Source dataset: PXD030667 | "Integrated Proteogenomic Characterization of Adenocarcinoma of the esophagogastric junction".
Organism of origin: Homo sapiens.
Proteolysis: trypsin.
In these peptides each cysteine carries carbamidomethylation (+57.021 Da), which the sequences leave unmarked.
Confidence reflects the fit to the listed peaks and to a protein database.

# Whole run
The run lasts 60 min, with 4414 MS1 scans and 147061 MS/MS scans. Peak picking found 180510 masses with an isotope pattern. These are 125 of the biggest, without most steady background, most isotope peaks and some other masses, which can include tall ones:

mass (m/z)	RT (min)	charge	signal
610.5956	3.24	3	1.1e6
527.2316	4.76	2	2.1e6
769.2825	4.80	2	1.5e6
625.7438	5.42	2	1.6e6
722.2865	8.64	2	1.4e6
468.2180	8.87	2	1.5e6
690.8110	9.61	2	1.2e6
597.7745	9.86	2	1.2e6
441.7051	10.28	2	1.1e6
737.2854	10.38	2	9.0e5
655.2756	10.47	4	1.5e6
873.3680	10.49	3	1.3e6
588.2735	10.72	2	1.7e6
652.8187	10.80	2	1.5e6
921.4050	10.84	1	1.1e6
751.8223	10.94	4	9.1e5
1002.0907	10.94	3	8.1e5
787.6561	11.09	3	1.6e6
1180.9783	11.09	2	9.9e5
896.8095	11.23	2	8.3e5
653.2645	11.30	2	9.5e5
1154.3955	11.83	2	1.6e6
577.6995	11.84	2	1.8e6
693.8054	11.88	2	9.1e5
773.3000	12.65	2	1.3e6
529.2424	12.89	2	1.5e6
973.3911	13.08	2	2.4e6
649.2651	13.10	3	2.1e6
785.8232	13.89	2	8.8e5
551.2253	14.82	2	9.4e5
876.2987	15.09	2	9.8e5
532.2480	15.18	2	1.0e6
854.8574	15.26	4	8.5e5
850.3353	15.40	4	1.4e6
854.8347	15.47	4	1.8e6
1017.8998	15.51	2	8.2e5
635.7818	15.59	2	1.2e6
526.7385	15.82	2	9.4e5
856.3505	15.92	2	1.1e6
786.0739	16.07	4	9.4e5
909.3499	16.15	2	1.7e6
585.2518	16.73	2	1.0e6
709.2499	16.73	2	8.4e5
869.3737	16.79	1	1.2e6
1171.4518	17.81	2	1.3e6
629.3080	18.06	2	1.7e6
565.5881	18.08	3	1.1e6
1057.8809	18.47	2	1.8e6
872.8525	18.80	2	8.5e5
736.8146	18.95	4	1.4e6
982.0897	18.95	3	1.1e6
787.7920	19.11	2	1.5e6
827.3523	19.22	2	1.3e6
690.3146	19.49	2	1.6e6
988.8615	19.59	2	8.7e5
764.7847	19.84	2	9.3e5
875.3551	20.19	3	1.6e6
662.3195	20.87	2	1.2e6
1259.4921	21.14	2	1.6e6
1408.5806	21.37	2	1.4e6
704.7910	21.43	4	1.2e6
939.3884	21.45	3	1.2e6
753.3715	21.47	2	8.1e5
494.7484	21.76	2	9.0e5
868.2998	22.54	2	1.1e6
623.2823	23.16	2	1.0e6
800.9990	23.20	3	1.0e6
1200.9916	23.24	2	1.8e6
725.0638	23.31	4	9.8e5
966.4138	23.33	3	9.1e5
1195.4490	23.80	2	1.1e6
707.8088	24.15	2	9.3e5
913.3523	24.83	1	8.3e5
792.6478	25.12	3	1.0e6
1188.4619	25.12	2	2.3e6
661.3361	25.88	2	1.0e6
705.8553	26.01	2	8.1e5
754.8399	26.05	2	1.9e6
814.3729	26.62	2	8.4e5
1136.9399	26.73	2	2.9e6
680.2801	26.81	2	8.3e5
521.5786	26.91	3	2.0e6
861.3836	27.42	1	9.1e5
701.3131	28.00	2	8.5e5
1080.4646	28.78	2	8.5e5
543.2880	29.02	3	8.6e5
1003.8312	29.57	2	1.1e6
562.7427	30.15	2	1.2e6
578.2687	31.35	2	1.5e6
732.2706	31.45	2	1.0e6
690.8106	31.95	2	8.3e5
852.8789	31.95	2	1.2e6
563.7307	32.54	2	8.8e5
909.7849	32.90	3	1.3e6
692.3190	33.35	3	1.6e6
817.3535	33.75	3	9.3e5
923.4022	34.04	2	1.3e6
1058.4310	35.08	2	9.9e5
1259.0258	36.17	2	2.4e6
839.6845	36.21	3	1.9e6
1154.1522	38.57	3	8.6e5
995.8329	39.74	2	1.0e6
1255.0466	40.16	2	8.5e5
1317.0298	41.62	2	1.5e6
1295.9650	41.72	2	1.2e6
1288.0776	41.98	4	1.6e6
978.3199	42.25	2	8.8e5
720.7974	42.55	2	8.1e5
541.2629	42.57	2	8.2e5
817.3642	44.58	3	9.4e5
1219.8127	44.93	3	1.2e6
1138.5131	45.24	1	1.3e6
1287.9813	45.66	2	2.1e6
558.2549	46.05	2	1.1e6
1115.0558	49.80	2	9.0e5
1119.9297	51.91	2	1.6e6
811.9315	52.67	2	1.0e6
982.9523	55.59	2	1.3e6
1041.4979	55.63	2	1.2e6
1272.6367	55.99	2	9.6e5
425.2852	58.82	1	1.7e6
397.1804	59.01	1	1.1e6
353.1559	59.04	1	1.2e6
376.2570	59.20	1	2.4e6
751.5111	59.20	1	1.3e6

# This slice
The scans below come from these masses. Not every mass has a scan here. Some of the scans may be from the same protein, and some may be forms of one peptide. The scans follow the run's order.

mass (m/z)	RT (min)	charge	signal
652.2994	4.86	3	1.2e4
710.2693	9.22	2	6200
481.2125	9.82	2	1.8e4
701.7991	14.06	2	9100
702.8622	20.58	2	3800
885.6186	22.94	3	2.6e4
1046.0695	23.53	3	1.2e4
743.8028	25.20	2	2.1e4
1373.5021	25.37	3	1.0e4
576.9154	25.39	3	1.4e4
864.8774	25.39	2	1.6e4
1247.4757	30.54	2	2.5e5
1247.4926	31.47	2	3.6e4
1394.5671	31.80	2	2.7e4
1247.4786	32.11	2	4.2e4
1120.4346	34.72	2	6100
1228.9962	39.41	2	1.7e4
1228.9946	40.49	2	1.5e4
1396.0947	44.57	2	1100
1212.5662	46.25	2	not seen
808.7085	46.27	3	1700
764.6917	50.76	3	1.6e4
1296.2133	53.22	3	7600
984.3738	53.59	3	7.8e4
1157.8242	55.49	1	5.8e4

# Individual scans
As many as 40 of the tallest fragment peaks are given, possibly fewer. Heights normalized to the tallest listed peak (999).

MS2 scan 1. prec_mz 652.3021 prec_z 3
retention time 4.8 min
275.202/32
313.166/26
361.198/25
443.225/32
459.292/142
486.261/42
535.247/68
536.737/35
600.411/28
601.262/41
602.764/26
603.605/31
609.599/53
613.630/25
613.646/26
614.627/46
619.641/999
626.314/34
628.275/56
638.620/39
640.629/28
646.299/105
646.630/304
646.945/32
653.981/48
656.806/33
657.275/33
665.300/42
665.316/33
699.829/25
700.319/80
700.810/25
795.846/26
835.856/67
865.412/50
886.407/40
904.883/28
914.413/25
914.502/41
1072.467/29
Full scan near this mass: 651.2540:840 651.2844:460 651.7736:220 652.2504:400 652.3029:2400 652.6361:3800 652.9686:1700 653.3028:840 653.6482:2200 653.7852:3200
Fragment matches: none
Potential peptides: none found

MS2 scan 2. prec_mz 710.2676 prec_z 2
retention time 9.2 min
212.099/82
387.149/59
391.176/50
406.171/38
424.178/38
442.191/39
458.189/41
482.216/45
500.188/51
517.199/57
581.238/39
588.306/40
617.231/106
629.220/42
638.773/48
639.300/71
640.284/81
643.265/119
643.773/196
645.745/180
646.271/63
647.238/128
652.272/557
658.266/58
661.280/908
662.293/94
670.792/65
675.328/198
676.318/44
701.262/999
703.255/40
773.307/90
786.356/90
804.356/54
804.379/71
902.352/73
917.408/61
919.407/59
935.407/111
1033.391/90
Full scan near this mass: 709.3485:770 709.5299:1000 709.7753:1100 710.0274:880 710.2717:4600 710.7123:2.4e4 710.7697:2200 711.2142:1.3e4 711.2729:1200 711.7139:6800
Fragment matches:
- 391.176: y3
- 773.307: y6
- 902.352: y7
- 1033.391: y8
- 517.199: y8++
- 617.231: y10++
- 645.745: y11++
- 387.149: b4
- 647.238: b6
- 588.306: y5-H3PO4
- 675.328: y6-H3PO4
- 804.379: y7-H3PO4
- 935.407: y8-H3PO4
- 500.188: b5-H2O
- 629.220: b6-H2O
- 661.280: parent-H3PO4++
- 701.262: parent-H2O++
Potential peptides:
* EGAEMESS(+79.97)KEDK - 80%
* EGAEMES(+79.97)SKEDK - 15%
Protein: Nucleotide exchange factor SIL1 (SIL1, Q9H173)

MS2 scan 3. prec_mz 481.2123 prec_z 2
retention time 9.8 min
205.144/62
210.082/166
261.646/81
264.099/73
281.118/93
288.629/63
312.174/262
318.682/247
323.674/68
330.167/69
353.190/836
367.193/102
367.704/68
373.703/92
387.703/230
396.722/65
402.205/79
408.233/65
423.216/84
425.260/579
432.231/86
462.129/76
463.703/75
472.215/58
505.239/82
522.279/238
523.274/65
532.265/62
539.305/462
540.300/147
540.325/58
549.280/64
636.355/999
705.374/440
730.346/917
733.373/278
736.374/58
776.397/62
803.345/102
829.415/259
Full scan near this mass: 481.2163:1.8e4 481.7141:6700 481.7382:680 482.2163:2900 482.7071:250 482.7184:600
Fragment matches:
- 312.174: y2
- 425.260: y3
- 539.305: y4
- 636.355: y5
- 318.682: y5++
- 803.345: y6
- 408.233: y3-NH3
- 522.279: y4-NH3
- 261.646: y4-NH3++
- 705.374: y6-H3PO4
- 353.190: y6-H3PO4++
- 432.231: parent-H3PO4++
- 472.215: parent-H2O++
Potential peptides:
* ASS(+79.97)PNLHR - 98%
Protein: Serine/threonine-protein kinase Nek3 (NEK3, P51956)

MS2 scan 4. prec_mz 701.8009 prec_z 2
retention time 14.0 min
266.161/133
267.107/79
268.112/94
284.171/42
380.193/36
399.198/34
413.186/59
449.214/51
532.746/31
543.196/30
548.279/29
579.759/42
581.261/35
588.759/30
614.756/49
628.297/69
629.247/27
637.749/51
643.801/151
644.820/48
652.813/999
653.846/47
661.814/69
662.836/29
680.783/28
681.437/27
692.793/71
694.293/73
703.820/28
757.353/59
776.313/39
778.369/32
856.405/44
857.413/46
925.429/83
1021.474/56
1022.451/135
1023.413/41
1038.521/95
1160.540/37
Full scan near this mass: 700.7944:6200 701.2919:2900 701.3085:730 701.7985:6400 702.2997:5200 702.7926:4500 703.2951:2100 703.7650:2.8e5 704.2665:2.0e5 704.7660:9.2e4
Fragment matches:
- 284.171: y2
- 399.198: y3
- 628.297: y5
- 757.353: y6
- 856.405: y7
- 1023.413: y8
- 267.107: b2
- 380.193: b3
- 266.161: y2-H2O
- 925.429: y8-H3PO4
- 1038.521: y9-H3PO4
- 449.214: b4-H3PO4
- 548.279: b5-H3PO4
- 778.369: b7-H3PO4
- 1021.474: b9-H3PO4
- 579.759: b10-H3PO4++
- 652.813: parent-H3PO4++
- 692.793: parent-H2O++
- 857.413: y7 iso1
Potential peptides:
* HEIS(+79.97)VETQDHK - 99%
Protein: Protein GAPT (GAPT, Q8N292)

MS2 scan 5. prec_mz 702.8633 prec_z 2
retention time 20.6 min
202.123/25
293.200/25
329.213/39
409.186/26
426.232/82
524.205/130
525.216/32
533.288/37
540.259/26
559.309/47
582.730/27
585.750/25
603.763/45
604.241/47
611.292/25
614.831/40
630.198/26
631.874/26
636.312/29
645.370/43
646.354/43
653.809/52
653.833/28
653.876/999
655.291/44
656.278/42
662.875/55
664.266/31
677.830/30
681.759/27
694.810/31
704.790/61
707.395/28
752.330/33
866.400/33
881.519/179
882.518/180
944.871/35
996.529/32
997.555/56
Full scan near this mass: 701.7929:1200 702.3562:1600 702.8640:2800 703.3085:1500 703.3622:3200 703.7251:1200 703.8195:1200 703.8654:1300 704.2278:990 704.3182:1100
Fragment matches:
- 559.309: y5
- 881.519: y8
- 996.529: y9
- 409.186: b3
- 524.205: b4
- 533.288: y10-H3PO4++
- 426.232: b4-H3PO4
- 604.241: b5-NH3
- 653.876: parent-H3PO4++
- 882.518: y8 iso1
Potential peptides:
* KLS(+79.97)DPPKAEAIR - 90%
Protein: N-lysine methyltransferase SMYD2 (SMYD2, Q9NRG4)

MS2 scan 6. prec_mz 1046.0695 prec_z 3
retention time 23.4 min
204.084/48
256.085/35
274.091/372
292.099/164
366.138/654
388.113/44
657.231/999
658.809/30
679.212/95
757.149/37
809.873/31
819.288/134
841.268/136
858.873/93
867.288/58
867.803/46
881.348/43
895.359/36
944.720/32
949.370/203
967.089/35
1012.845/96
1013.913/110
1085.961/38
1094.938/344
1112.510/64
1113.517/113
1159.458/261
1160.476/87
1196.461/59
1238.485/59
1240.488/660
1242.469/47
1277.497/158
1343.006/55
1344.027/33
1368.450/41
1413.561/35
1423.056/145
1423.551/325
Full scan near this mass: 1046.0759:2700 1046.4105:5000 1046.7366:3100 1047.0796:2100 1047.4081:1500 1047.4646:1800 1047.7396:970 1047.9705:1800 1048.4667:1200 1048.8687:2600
Fragment matches: none
Potential peptides: no peptide assigned

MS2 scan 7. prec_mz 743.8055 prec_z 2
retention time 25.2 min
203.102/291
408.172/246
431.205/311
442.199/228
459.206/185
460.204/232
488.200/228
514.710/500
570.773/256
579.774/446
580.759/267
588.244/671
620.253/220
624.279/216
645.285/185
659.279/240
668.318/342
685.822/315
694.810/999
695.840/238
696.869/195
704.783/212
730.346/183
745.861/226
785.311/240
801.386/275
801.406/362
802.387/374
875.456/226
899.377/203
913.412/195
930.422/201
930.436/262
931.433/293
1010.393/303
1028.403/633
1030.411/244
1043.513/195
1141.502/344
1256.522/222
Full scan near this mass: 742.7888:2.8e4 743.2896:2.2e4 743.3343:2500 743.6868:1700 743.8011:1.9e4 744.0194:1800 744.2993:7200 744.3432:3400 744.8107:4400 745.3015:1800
Fragment matches:
- 899.377: y7
- 1028.403: y8
- 514.710: y8++
- 1141.502: y9
- 1256.522: y10
- 459.206: b4
- 588.244: b5
- 659.279: b6
- 730.346: y6-H3PO4
- 801.386: y7-H3PO4
- 930.436: y8-H3PO4
- 1010.393: y8-H2O
- 1043.513: y9-H3PO4
- 579.774: y10-H3PO4++
- 620.253: y10-NH3++
- 203.102: a2
- 694.810: parent-H3PO4++
- 931.433: y8-H3PO4 iso1
Potential peptides:
* TEDLEATS(+79.97)EHFK - 80%
* TEDLEAT(+79.97)SEHFK - 10%
Protein: Vesicle-associated membrane protein 8 (VAMP8, Q9BV40)

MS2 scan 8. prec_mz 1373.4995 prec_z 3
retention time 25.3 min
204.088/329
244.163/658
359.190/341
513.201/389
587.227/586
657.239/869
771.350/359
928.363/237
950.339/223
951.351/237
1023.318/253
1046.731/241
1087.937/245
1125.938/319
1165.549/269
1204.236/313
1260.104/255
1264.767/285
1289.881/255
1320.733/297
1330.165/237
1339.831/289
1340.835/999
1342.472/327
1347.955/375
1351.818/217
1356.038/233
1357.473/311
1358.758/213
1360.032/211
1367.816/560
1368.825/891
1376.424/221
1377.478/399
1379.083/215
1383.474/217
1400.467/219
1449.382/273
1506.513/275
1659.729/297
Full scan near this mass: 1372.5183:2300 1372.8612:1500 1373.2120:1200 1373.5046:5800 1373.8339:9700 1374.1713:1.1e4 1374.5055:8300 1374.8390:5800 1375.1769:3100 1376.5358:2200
Fragment matches:
- 244.163: y2
- 359.190: y3
- 771.350: y7
- 950.339: y16++
- 587.227: b6
- 1125.938: b20-H3PO4++
- 1340.835: parent-H3PO4+++
- 1367.816: parent-NH3+++
Potential peptides:
* LGGDEDGYEEEEDENSRQS(+79.97)EDDDS(+79.97)ETEKPEADDPK - 10%
* LGGDEDGYEEEEDENS(+79.97)RQSEDDDS(+79.97)ETEKPEADDPK - 10%
* LGGDEDGYEEEEDENSRQS(+79.97)EDDDSET(+79.97)EKPEADDPK - 5%
* LGGDEDGYEEEEDENS(+79.97)RQS(+79.97)EDDDSETEKPEADDPK - 5%
Protein: SAP30-binding protein (SAP30BP, Q9UHR5), if the peptide is right

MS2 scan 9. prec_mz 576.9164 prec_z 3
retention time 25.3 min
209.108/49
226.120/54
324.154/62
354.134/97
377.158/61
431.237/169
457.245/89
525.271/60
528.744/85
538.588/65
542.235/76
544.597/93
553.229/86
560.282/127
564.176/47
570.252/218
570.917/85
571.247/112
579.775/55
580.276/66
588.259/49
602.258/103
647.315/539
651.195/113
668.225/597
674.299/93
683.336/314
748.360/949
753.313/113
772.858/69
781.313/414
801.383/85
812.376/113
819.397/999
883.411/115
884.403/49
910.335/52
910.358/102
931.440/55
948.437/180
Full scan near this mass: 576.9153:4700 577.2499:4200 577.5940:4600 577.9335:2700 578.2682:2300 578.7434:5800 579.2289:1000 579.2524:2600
Fragment matches:
- 431.237: y3
- 560.282: y4
- 647.315: y5
- 748.360: y6
- 819.397: y7
- 948.437: y8
- 668.225: b5
- 781.313: b6
- 910.358: b7
- 801.383: y7-H2O
- 579.775: y10-H2O++
- 580.276: y10-NH3++
- 226.120: b2-NH3
- 570.252: b5-H3PO4
- 651.195: b5-NH3
- 683.336: b6-H3PO4
- 812.376: b7-H3PO4
- 883.411: b8-H3PO4
- 753.313: a6
- 570.917: parent-H2O+++
- 571.247: parent-NH3+++
Potential peptides:
* NKT(+79.97)EDLEATSEHFK - 99%
Protein: Vesicle-associated membrane protein 8 (VAMP8, Q9BV40)

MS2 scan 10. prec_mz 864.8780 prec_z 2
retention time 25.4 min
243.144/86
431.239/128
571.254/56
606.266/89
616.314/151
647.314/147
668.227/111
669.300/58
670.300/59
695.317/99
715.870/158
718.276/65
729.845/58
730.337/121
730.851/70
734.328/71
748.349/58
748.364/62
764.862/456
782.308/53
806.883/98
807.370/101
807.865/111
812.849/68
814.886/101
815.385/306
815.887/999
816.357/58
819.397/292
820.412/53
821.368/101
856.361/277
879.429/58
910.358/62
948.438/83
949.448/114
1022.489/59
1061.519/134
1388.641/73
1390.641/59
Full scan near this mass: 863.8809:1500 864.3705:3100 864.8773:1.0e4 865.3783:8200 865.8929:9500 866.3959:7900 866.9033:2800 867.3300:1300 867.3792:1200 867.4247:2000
Same neutral mass as scan 9, at another charge and at about the same time. Recurring here: that scan's b5, b7, y3, y5, y6, y7 and y8.
Fragment matches:
- 431.239: y3
- 647.314: y5
- 748.364: y6
- 819.397: y7
- 948.438: y8
- 1061.519: y9
- 807.865: y13++
- 243.144: b2
- 668.227: b5
- 910.358: b7
- 1388.641: y12-H3PO4
- 669.300: b12-H3PO4++
- 815.887: parent-H3PO4++
- 856.361: parent-NH3++
Potential peptides:
* NKT(+79.97)EDLEATSEHFK - 99%
Protein: Vesicle-associated membrane protein 8 (VAMP8, Q9BV40)

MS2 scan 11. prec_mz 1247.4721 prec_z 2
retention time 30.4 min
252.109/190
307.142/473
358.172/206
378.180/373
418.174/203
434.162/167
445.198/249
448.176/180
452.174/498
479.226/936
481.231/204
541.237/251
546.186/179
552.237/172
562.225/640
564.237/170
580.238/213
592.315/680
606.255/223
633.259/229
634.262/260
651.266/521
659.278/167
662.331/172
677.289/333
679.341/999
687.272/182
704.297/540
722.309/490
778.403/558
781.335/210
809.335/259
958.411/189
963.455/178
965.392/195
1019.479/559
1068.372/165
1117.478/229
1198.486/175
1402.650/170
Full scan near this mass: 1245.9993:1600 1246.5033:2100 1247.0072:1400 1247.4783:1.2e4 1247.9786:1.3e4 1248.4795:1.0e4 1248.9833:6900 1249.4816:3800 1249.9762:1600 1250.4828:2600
Fragment matches:
- 592.315: y6
- 679.341: y7
- 778.403: b6
Potential peptides:
* KCVDKFCS(+79.97)DSSSDCGSSSGSVR selected as M+2 - 15%
* KCVDKFCSDS(+79.97)SSDCGSSSGSVR selected as M+2 - 10%
* KCVDKFCSDSSS(+79.97)DCGSSSGSVR selected as M+2 - 10%
Protein: Transmembrane protein 131-like (TMEM131L, A2VDJ0), if the peptide is right

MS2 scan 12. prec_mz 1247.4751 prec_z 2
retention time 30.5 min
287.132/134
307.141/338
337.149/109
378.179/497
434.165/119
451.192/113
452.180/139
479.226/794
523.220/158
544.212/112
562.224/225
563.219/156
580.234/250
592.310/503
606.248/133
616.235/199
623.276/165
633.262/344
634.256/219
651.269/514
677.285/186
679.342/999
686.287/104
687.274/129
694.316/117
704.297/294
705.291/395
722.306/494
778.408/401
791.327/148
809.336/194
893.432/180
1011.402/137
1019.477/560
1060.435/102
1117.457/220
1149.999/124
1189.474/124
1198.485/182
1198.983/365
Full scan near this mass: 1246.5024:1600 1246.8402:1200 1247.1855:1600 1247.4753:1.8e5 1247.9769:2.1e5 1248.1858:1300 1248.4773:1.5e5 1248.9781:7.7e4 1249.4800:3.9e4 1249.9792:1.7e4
Fragment matches:
- 592.310: y6
- 679.342: y7
- 1011.402: y10
Potential peptides:
* KCVDKFCS(+79.97)DSSSDCGSSSGSVR selected as M+2 - 20%
* KCVDKFCSDSSS(+79.97)DCGSSSGSVR selected as M+2 - 15%
* KCVDKFCSDS(+79.97)SSDCGSSSGSVR selected as M+2 - 10%
Protein: Transmembrane protein 131-like (TMEM131L, A2VDJ0), if the peptide is right

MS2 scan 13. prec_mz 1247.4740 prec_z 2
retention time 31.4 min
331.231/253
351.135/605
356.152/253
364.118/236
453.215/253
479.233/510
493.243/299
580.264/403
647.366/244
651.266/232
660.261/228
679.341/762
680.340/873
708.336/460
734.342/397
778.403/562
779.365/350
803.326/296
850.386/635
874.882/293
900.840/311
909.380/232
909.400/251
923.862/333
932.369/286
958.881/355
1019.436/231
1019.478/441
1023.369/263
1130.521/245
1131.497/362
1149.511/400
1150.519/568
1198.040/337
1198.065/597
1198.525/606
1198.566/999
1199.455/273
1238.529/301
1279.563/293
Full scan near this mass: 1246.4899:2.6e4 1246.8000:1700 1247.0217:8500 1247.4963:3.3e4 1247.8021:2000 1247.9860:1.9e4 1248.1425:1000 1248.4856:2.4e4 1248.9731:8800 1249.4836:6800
Fragment matches:
- 679.341: y7
- 778.403: b6
- 680.340: y7 iso1
Potential peptides:
* KCVDKFCS(+79.97)DSSSDCGSSSGSVR selected as M+2 - 15%
* KCVDKFCSDSSS(+79.97)DCGSSSGSVR selected as M+2 - 10%
* KCVDKFCSDS(+79.97)SSDCGSSSGSVR selected as M+2 - 10%
* KCVDKFCSDSS(+79.97)SDCGSSSGSVR selected as M+2 - 5%
Protein: Transmembrane protein 131-like (TMEM131L, A2VDJ0), if the peptide is right

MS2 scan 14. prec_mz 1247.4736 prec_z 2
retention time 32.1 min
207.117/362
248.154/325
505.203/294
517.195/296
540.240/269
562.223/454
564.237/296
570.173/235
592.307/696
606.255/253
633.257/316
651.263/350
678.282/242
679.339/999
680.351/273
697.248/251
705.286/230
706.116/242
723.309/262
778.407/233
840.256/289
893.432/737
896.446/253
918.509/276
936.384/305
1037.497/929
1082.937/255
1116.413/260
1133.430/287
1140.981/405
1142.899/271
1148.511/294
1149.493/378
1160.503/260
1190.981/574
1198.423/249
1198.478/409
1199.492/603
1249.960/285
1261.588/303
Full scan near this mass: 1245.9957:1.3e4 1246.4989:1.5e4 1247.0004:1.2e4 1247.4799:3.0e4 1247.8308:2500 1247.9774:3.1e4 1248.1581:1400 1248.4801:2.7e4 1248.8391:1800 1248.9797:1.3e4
Fragment matches:
- 592.307: y6
- 679.339: y7
- 778.407: b6
- 1133.430: y21-H3PO4++
Potential peptides:
* KCVDKFCS(+79.97)DSSSDCGSSSGSVR selected as M+2 - 25%
* KCVDKFCSDS(+79.97)SSDCGSSSGSVR selected as M+2 - 10%
* KCVDKFCSDSSS(+79.97)DCGSSSGSVR selected as M+2 - 10%
* KCVDKFCSDSS(+79.97)SDCGSSSGSVR selected as M+2 - 5%
Protein: Transmembrane protein 131-like (TMEM131L, A2VDJ0), if the peptide is right

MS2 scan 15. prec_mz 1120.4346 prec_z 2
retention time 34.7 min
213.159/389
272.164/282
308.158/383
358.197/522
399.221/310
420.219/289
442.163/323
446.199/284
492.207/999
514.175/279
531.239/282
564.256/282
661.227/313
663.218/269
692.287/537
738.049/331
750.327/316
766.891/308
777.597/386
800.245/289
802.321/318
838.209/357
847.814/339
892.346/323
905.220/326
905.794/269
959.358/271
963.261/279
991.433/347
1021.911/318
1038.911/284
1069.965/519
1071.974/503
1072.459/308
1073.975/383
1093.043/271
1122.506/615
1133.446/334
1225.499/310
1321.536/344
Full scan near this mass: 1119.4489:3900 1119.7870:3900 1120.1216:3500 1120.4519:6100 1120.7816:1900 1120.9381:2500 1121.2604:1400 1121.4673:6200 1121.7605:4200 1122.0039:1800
Fragment matches: none
Potential peptides: not identified

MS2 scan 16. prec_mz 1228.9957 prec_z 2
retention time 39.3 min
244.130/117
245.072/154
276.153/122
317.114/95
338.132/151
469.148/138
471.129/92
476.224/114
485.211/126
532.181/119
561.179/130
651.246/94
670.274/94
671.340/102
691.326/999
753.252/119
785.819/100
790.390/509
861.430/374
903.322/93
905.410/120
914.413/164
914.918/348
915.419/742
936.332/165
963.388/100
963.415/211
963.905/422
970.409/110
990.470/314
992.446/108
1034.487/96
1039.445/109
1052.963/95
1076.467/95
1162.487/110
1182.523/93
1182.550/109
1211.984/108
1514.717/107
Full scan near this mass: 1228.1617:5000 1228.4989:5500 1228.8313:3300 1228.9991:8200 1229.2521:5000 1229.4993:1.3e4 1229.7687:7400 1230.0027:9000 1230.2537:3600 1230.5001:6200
Fragment matches:
- 276.153: y2
- 691.326: y7
- 790.390: y8
- 861.430: y9
- 990.470: y10
- 963.415: y19++
- 532.181: b5
- 1514.717: y16-H2O
- 914.413: y19-H3PO4++
- 244.130: int VGS
- 914.918: y19-H3PO4++ iso1
- 915.419: y19-H3PO4++ iso2
Potential peptides:
* AEDSEPES(+79.97)DGEAGIEAVGSAAEEK - 90%
Protein: SAP30-binding protein (SAP30BP, Q9UHR5)

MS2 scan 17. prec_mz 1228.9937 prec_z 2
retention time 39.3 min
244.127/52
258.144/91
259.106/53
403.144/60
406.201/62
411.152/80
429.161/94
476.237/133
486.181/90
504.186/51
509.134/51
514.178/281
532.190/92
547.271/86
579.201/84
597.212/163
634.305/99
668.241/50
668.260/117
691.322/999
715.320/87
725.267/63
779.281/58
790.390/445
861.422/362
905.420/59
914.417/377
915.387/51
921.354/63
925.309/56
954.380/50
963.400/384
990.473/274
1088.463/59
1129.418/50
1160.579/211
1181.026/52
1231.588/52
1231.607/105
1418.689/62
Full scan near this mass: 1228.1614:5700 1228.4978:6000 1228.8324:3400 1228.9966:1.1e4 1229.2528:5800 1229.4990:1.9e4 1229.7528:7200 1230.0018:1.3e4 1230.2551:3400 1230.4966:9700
Same precursor as scan 16 and at about the same time. Shared peaks include scan 16's b5, y7, y8, y9, y10 and y19++.
Fragment matches:
- 476.237: y4
- 547.271: y5
- 634.305: y6
- 691.322: y7
- 790.390: y8
- 861.422: y9
- 990.473: y10
- 1160.579: y12
- 1231.607: y13
- 963.400: y19++
- 403.144: b4
- 532.190: b5
- 258.144: y2-H2O
- 914.417: y19-H3PO4++
- 954.380: y19-H2O++
- 514.178: b5-H2O
- 244.127: int VGS
- 429.161: int DSEP
Potential peptides:
* AEDSEPES(+79.97)DGEAGIEAVGSAAEEK - 90%
Protein: SAP30-binding protein (SAP30BP, Q9UHR5)

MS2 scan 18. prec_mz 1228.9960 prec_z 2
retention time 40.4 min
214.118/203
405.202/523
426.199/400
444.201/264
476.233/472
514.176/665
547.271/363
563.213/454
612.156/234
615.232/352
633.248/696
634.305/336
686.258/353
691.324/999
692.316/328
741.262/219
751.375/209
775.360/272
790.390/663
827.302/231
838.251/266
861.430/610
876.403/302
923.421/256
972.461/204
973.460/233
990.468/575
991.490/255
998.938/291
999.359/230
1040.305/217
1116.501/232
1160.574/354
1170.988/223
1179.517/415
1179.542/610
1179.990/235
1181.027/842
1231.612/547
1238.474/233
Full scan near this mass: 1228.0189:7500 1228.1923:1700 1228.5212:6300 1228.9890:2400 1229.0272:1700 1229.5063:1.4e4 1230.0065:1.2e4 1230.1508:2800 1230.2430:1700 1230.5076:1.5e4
The same precursor as scan 16. A modification may sit on another residue here, which would move the fragments between the two sites. The peaks in common include scan 16's y7, y8, y9 and y10.
Fragment matches:
- 405.202: y3
- 476.233: y4
- 547.271: y5
- 634.305: y6
- 691.324: y7
- 790.390: y8
- 861.430: y9
- 990.468: y10
- 1160.574: y12
- 1231.612: y13
- 923.421: y19++
- 612.156: b5
- 838.251: b7
- 1040.305: b9
- 972.461: y10-H2O
- 514.176: b5-H3PO4
- 827.302: b8-H3PO4
- 999.359: b10-H3PO4
- 1179.990: parent-H3PO4++
- 973.460: y10-H2O iso1
Potential peptides:
* AEDS(+79.97)EPESDGEAGIEAVGSAAEEK - 98%
Protein: SAP30-binding protein (SAP30BP, Q9UHR5)

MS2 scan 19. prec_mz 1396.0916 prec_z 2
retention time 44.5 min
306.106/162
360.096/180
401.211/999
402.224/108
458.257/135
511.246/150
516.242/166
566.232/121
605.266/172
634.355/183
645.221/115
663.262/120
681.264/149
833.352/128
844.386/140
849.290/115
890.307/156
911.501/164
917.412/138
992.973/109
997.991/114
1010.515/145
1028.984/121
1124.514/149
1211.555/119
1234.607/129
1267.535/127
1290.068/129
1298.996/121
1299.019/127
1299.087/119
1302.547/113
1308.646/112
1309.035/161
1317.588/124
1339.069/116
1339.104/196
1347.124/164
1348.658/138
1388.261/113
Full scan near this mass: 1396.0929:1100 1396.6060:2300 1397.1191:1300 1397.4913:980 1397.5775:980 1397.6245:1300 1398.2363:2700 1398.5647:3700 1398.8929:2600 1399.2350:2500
Fragment matches:
- 401.211: y3
- 516.242: y4
- 1317.588: y11
- 1302.547: b13
- 1309.035: b25++
- 1347.124: parent-H3PO4++
Potential peptides:
* GPLSEETEASDSVDGGHDS(+79.97)VILDPER - 45%
* GPLSEETEASDS(+79.97)VDGGHDSVILDPER - 5%
Protein: Serine/threonine-protein kinase Nek3 (NEK3, P51956), if the peptide is right

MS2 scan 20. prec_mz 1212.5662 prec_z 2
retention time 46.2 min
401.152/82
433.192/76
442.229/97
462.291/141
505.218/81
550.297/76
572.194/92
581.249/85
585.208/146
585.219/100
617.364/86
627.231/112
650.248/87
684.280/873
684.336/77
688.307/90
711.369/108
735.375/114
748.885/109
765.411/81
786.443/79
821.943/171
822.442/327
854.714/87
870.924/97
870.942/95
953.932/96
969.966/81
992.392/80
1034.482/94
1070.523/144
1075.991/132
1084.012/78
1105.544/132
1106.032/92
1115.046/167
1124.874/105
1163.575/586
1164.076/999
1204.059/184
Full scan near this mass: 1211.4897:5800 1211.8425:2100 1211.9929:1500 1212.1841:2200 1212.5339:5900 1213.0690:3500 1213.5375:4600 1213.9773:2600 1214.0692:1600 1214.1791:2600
Fragment matches:
- 462.291: y4
- 870.924: y15++
- 684.280: b6
- 821.943: y15-H3PO4++
- 1163.575: parent-H3PO4++
- 1204.059: parent-NH3++
- 585.219: int PNEED
- 822.442: y15-H3PO4++ iso1
- 1164.076: parent-H3PO4++ iso1
Potential peptides:
* VPNEEDPSLDRPFIS(+79.97)EGTTLK - 25%
* VPNEEDPS(+79.97)LDRPFISEGTTLK - 25%
Protein: TGF-beta receptor type-1 (TGFBR1, P36897), if the peptide is right

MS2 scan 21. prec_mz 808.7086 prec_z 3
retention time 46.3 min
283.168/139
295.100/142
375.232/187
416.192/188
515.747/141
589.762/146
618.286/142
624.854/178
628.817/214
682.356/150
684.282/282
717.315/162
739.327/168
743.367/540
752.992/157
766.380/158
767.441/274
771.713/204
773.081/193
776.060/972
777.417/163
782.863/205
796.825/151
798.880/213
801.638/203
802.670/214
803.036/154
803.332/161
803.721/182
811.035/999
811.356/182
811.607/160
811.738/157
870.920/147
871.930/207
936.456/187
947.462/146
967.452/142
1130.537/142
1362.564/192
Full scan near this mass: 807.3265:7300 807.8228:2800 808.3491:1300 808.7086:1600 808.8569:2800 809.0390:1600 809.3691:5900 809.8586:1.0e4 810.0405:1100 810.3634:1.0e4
Fragment matches:
- 870.920: y15++
- 684.282: b6
- 618.286: b11-NH3++
- 776.060: parent-H3PO4+++
- 803.036: parent-NH3+++
Potential peptides:
* VPNEEDPSLDRPFIS(+79.97)EGTTLK - 35%
* VPNEEDPS(+79.97)LDRPFISEGTTLK - 10%
* VPNEEDPSLDRPFISEGT(+79.97)TLK - 5%
* VPNEEDPSLDRPFISEGTT(+79.97)LK - 5%
Protein: TGF-beta receptor type-1 (TGFBR1, P36897), if the peptide is right

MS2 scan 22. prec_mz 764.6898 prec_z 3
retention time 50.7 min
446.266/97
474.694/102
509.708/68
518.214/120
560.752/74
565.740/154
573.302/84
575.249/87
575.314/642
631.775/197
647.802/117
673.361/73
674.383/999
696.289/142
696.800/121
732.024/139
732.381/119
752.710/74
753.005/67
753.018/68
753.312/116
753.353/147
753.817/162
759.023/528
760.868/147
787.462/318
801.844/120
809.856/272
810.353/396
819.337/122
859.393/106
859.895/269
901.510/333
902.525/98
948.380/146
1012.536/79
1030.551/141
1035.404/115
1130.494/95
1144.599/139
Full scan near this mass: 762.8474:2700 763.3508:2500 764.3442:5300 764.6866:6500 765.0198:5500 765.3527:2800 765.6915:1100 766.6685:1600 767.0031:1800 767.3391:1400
Fragment matches:
- 446.266: y4
- 575.314: y5
- 674.383: y6
- 787.462: y7
- 901.510: y8
- 1030.551: y9
- 1144.599: y10
- 819.337: b7
- 948.380: b8
- 474.694: b8++
- 1035.404: b9
- 518.214: b9++
- 631.775: b11++
- 696.289: b12++
- 753.312: b13++
- 809.856: b14++
- 859.393: b15++
- 1012.536: y9-H2O
- 1130.494: b10-H2O
- 565.740: b10-H2O++
- 760.868: b14-H3PO4++
- 759.023: parent-NH3+++
- 753.817: b13++ iso1
- 810.353: b14++ iso1
Potential peptides:
* KGS(+79.97)HTDLESINENLVESALR - 70%
* KGSHT(+79.97)DLESINENLVESALR - 25%
Protein: Serine/threonine-protein kinase Nek3 (NEK3, P51956)

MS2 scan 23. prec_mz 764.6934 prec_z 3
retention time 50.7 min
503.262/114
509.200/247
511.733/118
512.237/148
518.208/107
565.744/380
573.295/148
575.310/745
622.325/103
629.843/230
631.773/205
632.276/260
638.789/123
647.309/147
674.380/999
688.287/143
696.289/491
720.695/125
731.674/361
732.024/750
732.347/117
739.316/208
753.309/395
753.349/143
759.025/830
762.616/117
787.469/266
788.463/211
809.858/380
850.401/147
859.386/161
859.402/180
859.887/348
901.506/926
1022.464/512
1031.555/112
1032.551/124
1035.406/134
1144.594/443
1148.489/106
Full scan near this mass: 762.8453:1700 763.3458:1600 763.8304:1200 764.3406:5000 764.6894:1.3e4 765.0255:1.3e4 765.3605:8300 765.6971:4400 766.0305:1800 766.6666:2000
Fragment matches:
- 575.310: y5
- 674.380: y6
- 787.469: y7
- 901.506: y8
- 1144.594: y10
- 1035.406: b9
- 518.208: b9++
- 1148.489: b10
- 631.773: b11++
- 696.289: b12++
- 753.309: b13++
- 809.858: b14++
- 859.386: b15++
- 850.401: b8-H3PO4
- 509.200: b9-H2O++
- 565.744: b10-H2O++
- 647.309: b12-H3PO4++
- 732.024: parent-H3PO4+++
- 759.025: parent-NH3+++
- 632.276: b11++ iso1
Potential peptides:
* KGS(+79.97)HTDLESINENLVESALR - 60%
* KGSHT(+79.97)DLESINENLVESALR - 25%
Protein: Serine/threonine-protein kinase Nek3 (NEK3, P51956)

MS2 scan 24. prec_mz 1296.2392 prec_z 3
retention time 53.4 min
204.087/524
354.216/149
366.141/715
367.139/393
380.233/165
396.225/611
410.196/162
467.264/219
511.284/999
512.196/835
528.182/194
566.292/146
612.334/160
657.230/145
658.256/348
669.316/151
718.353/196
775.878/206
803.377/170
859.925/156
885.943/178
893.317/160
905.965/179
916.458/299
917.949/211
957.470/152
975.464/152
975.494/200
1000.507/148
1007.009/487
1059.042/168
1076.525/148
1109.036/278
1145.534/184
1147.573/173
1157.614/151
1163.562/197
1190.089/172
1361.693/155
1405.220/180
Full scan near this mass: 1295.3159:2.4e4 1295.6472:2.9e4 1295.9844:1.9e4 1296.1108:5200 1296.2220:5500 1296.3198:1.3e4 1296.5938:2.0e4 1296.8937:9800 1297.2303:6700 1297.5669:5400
Fragment matches: none
Potential peptides: unassigned

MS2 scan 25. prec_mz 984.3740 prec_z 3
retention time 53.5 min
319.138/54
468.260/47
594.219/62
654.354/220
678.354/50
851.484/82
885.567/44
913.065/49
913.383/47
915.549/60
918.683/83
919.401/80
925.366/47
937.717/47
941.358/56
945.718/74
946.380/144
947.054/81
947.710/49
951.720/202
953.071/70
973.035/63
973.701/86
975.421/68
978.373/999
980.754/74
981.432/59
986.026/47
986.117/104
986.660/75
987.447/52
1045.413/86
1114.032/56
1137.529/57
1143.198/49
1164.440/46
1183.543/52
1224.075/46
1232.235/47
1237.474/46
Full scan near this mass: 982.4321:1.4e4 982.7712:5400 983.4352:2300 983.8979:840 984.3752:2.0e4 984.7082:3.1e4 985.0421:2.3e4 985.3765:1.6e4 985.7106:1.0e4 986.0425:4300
Fragment matches: none
Potential peptides: not identified

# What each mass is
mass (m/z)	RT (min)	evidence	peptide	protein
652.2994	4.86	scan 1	unknown	-
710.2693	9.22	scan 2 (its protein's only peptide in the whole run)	EGAEMESS(+79.97)KEDK (site uncertain)	SIL1 (rests on one peptide)
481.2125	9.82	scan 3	ASS(+79.97)PNLHR	NEK3
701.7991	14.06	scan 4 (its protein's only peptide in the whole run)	HEIS(+79.97)VETQDHK	GAPT (rests on one peptide)
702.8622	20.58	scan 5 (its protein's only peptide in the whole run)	KLS(+79.97)DPPKAEAIR	SMYD2 (rests on one peptide)
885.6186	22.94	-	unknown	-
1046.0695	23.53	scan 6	unknown	-
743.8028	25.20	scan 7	TEDLEATS(+79.97)EHFK (site uncertain)	VAMP8
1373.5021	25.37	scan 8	LGGDEDGYEEEEDENSRQS(+79.97)EDDDS(+79.97)ETEKPEADDPK (only a guess)	SAP30BP, if the peptide is right
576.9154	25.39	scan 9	NKT(+79.97)EDLEATSEHFK	VAMP8
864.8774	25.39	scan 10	NKT(+79.97)EDLEATSEHFK	VAMP8
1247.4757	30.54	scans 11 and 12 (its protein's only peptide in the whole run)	KCVDKFCS(+79.97)DSSSDCGSSSGSVR selected as M+2 (only a guess)	TMEM131L, if the peptide is right (rests on one peptide)
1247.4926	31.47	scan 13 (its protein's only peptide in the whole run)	KCVDKFCS(+79.97)DSSSDCGSSSGSVR selected as M+2 (only a guess)	TMEM131L, if the peptide is right (rests on one peptide)
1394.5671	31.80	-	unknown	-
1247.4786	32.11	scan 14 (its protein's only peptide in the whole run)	KCVDKFCS(+79.97)DSSSDCGSSSGSVR selected as M+2 (only a guess)	TMEM131L, if the peptide is right (rests on one peptide)
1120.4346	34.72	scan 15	unknown	-
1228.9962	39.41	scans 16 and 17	AEDSEPES(+79.97)DGEAGIEAVGSAAEEK	SAP30BP
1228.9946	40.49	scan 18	AEDS(+79.97)EPESDGEAGIEAVGSAAEEK	SAP30BP
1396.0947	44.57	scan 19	GPLSEETEASDSVDGGHDS(+79.97)VILDPER (only a guess)	NEK3, if the peptide is right
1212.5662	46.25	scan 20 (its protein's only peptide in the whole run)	VPNEEDPSLDRPFIS(+79.97)EGTTLK (only a guess)	TGFBR1, if the peptide is right (rests on one peptide)
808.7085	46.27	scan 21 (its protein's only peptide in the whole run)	VPNEEDPSLDRPFIS(+79.97)EGTTLK (only a guess)	TGFBR1, if the peptide is right (rests on one peptide)
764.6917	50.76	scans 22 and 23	KGS(+79.97)HTDLESINENLVESALR (site uncertain)	NEK3
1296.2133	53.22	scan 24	unknown	-
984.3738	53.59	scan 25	unknown	-
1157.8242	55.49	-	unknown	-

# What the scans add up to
- Scans 3, 22 and 23: 2 peptides of Serine/threonine-protein kinase Nek3 (NEK3, P51956). These scans cover residues 317-336 and 353-360 of its 506 residues. Scan 19 may belong here too.
- Scans 7, 9 and 10: 2 peptides of Vesicle-associated membrane protein 8 (VAMP8, Q9BV40). These scans cover residues 46-59 of its 100 residues.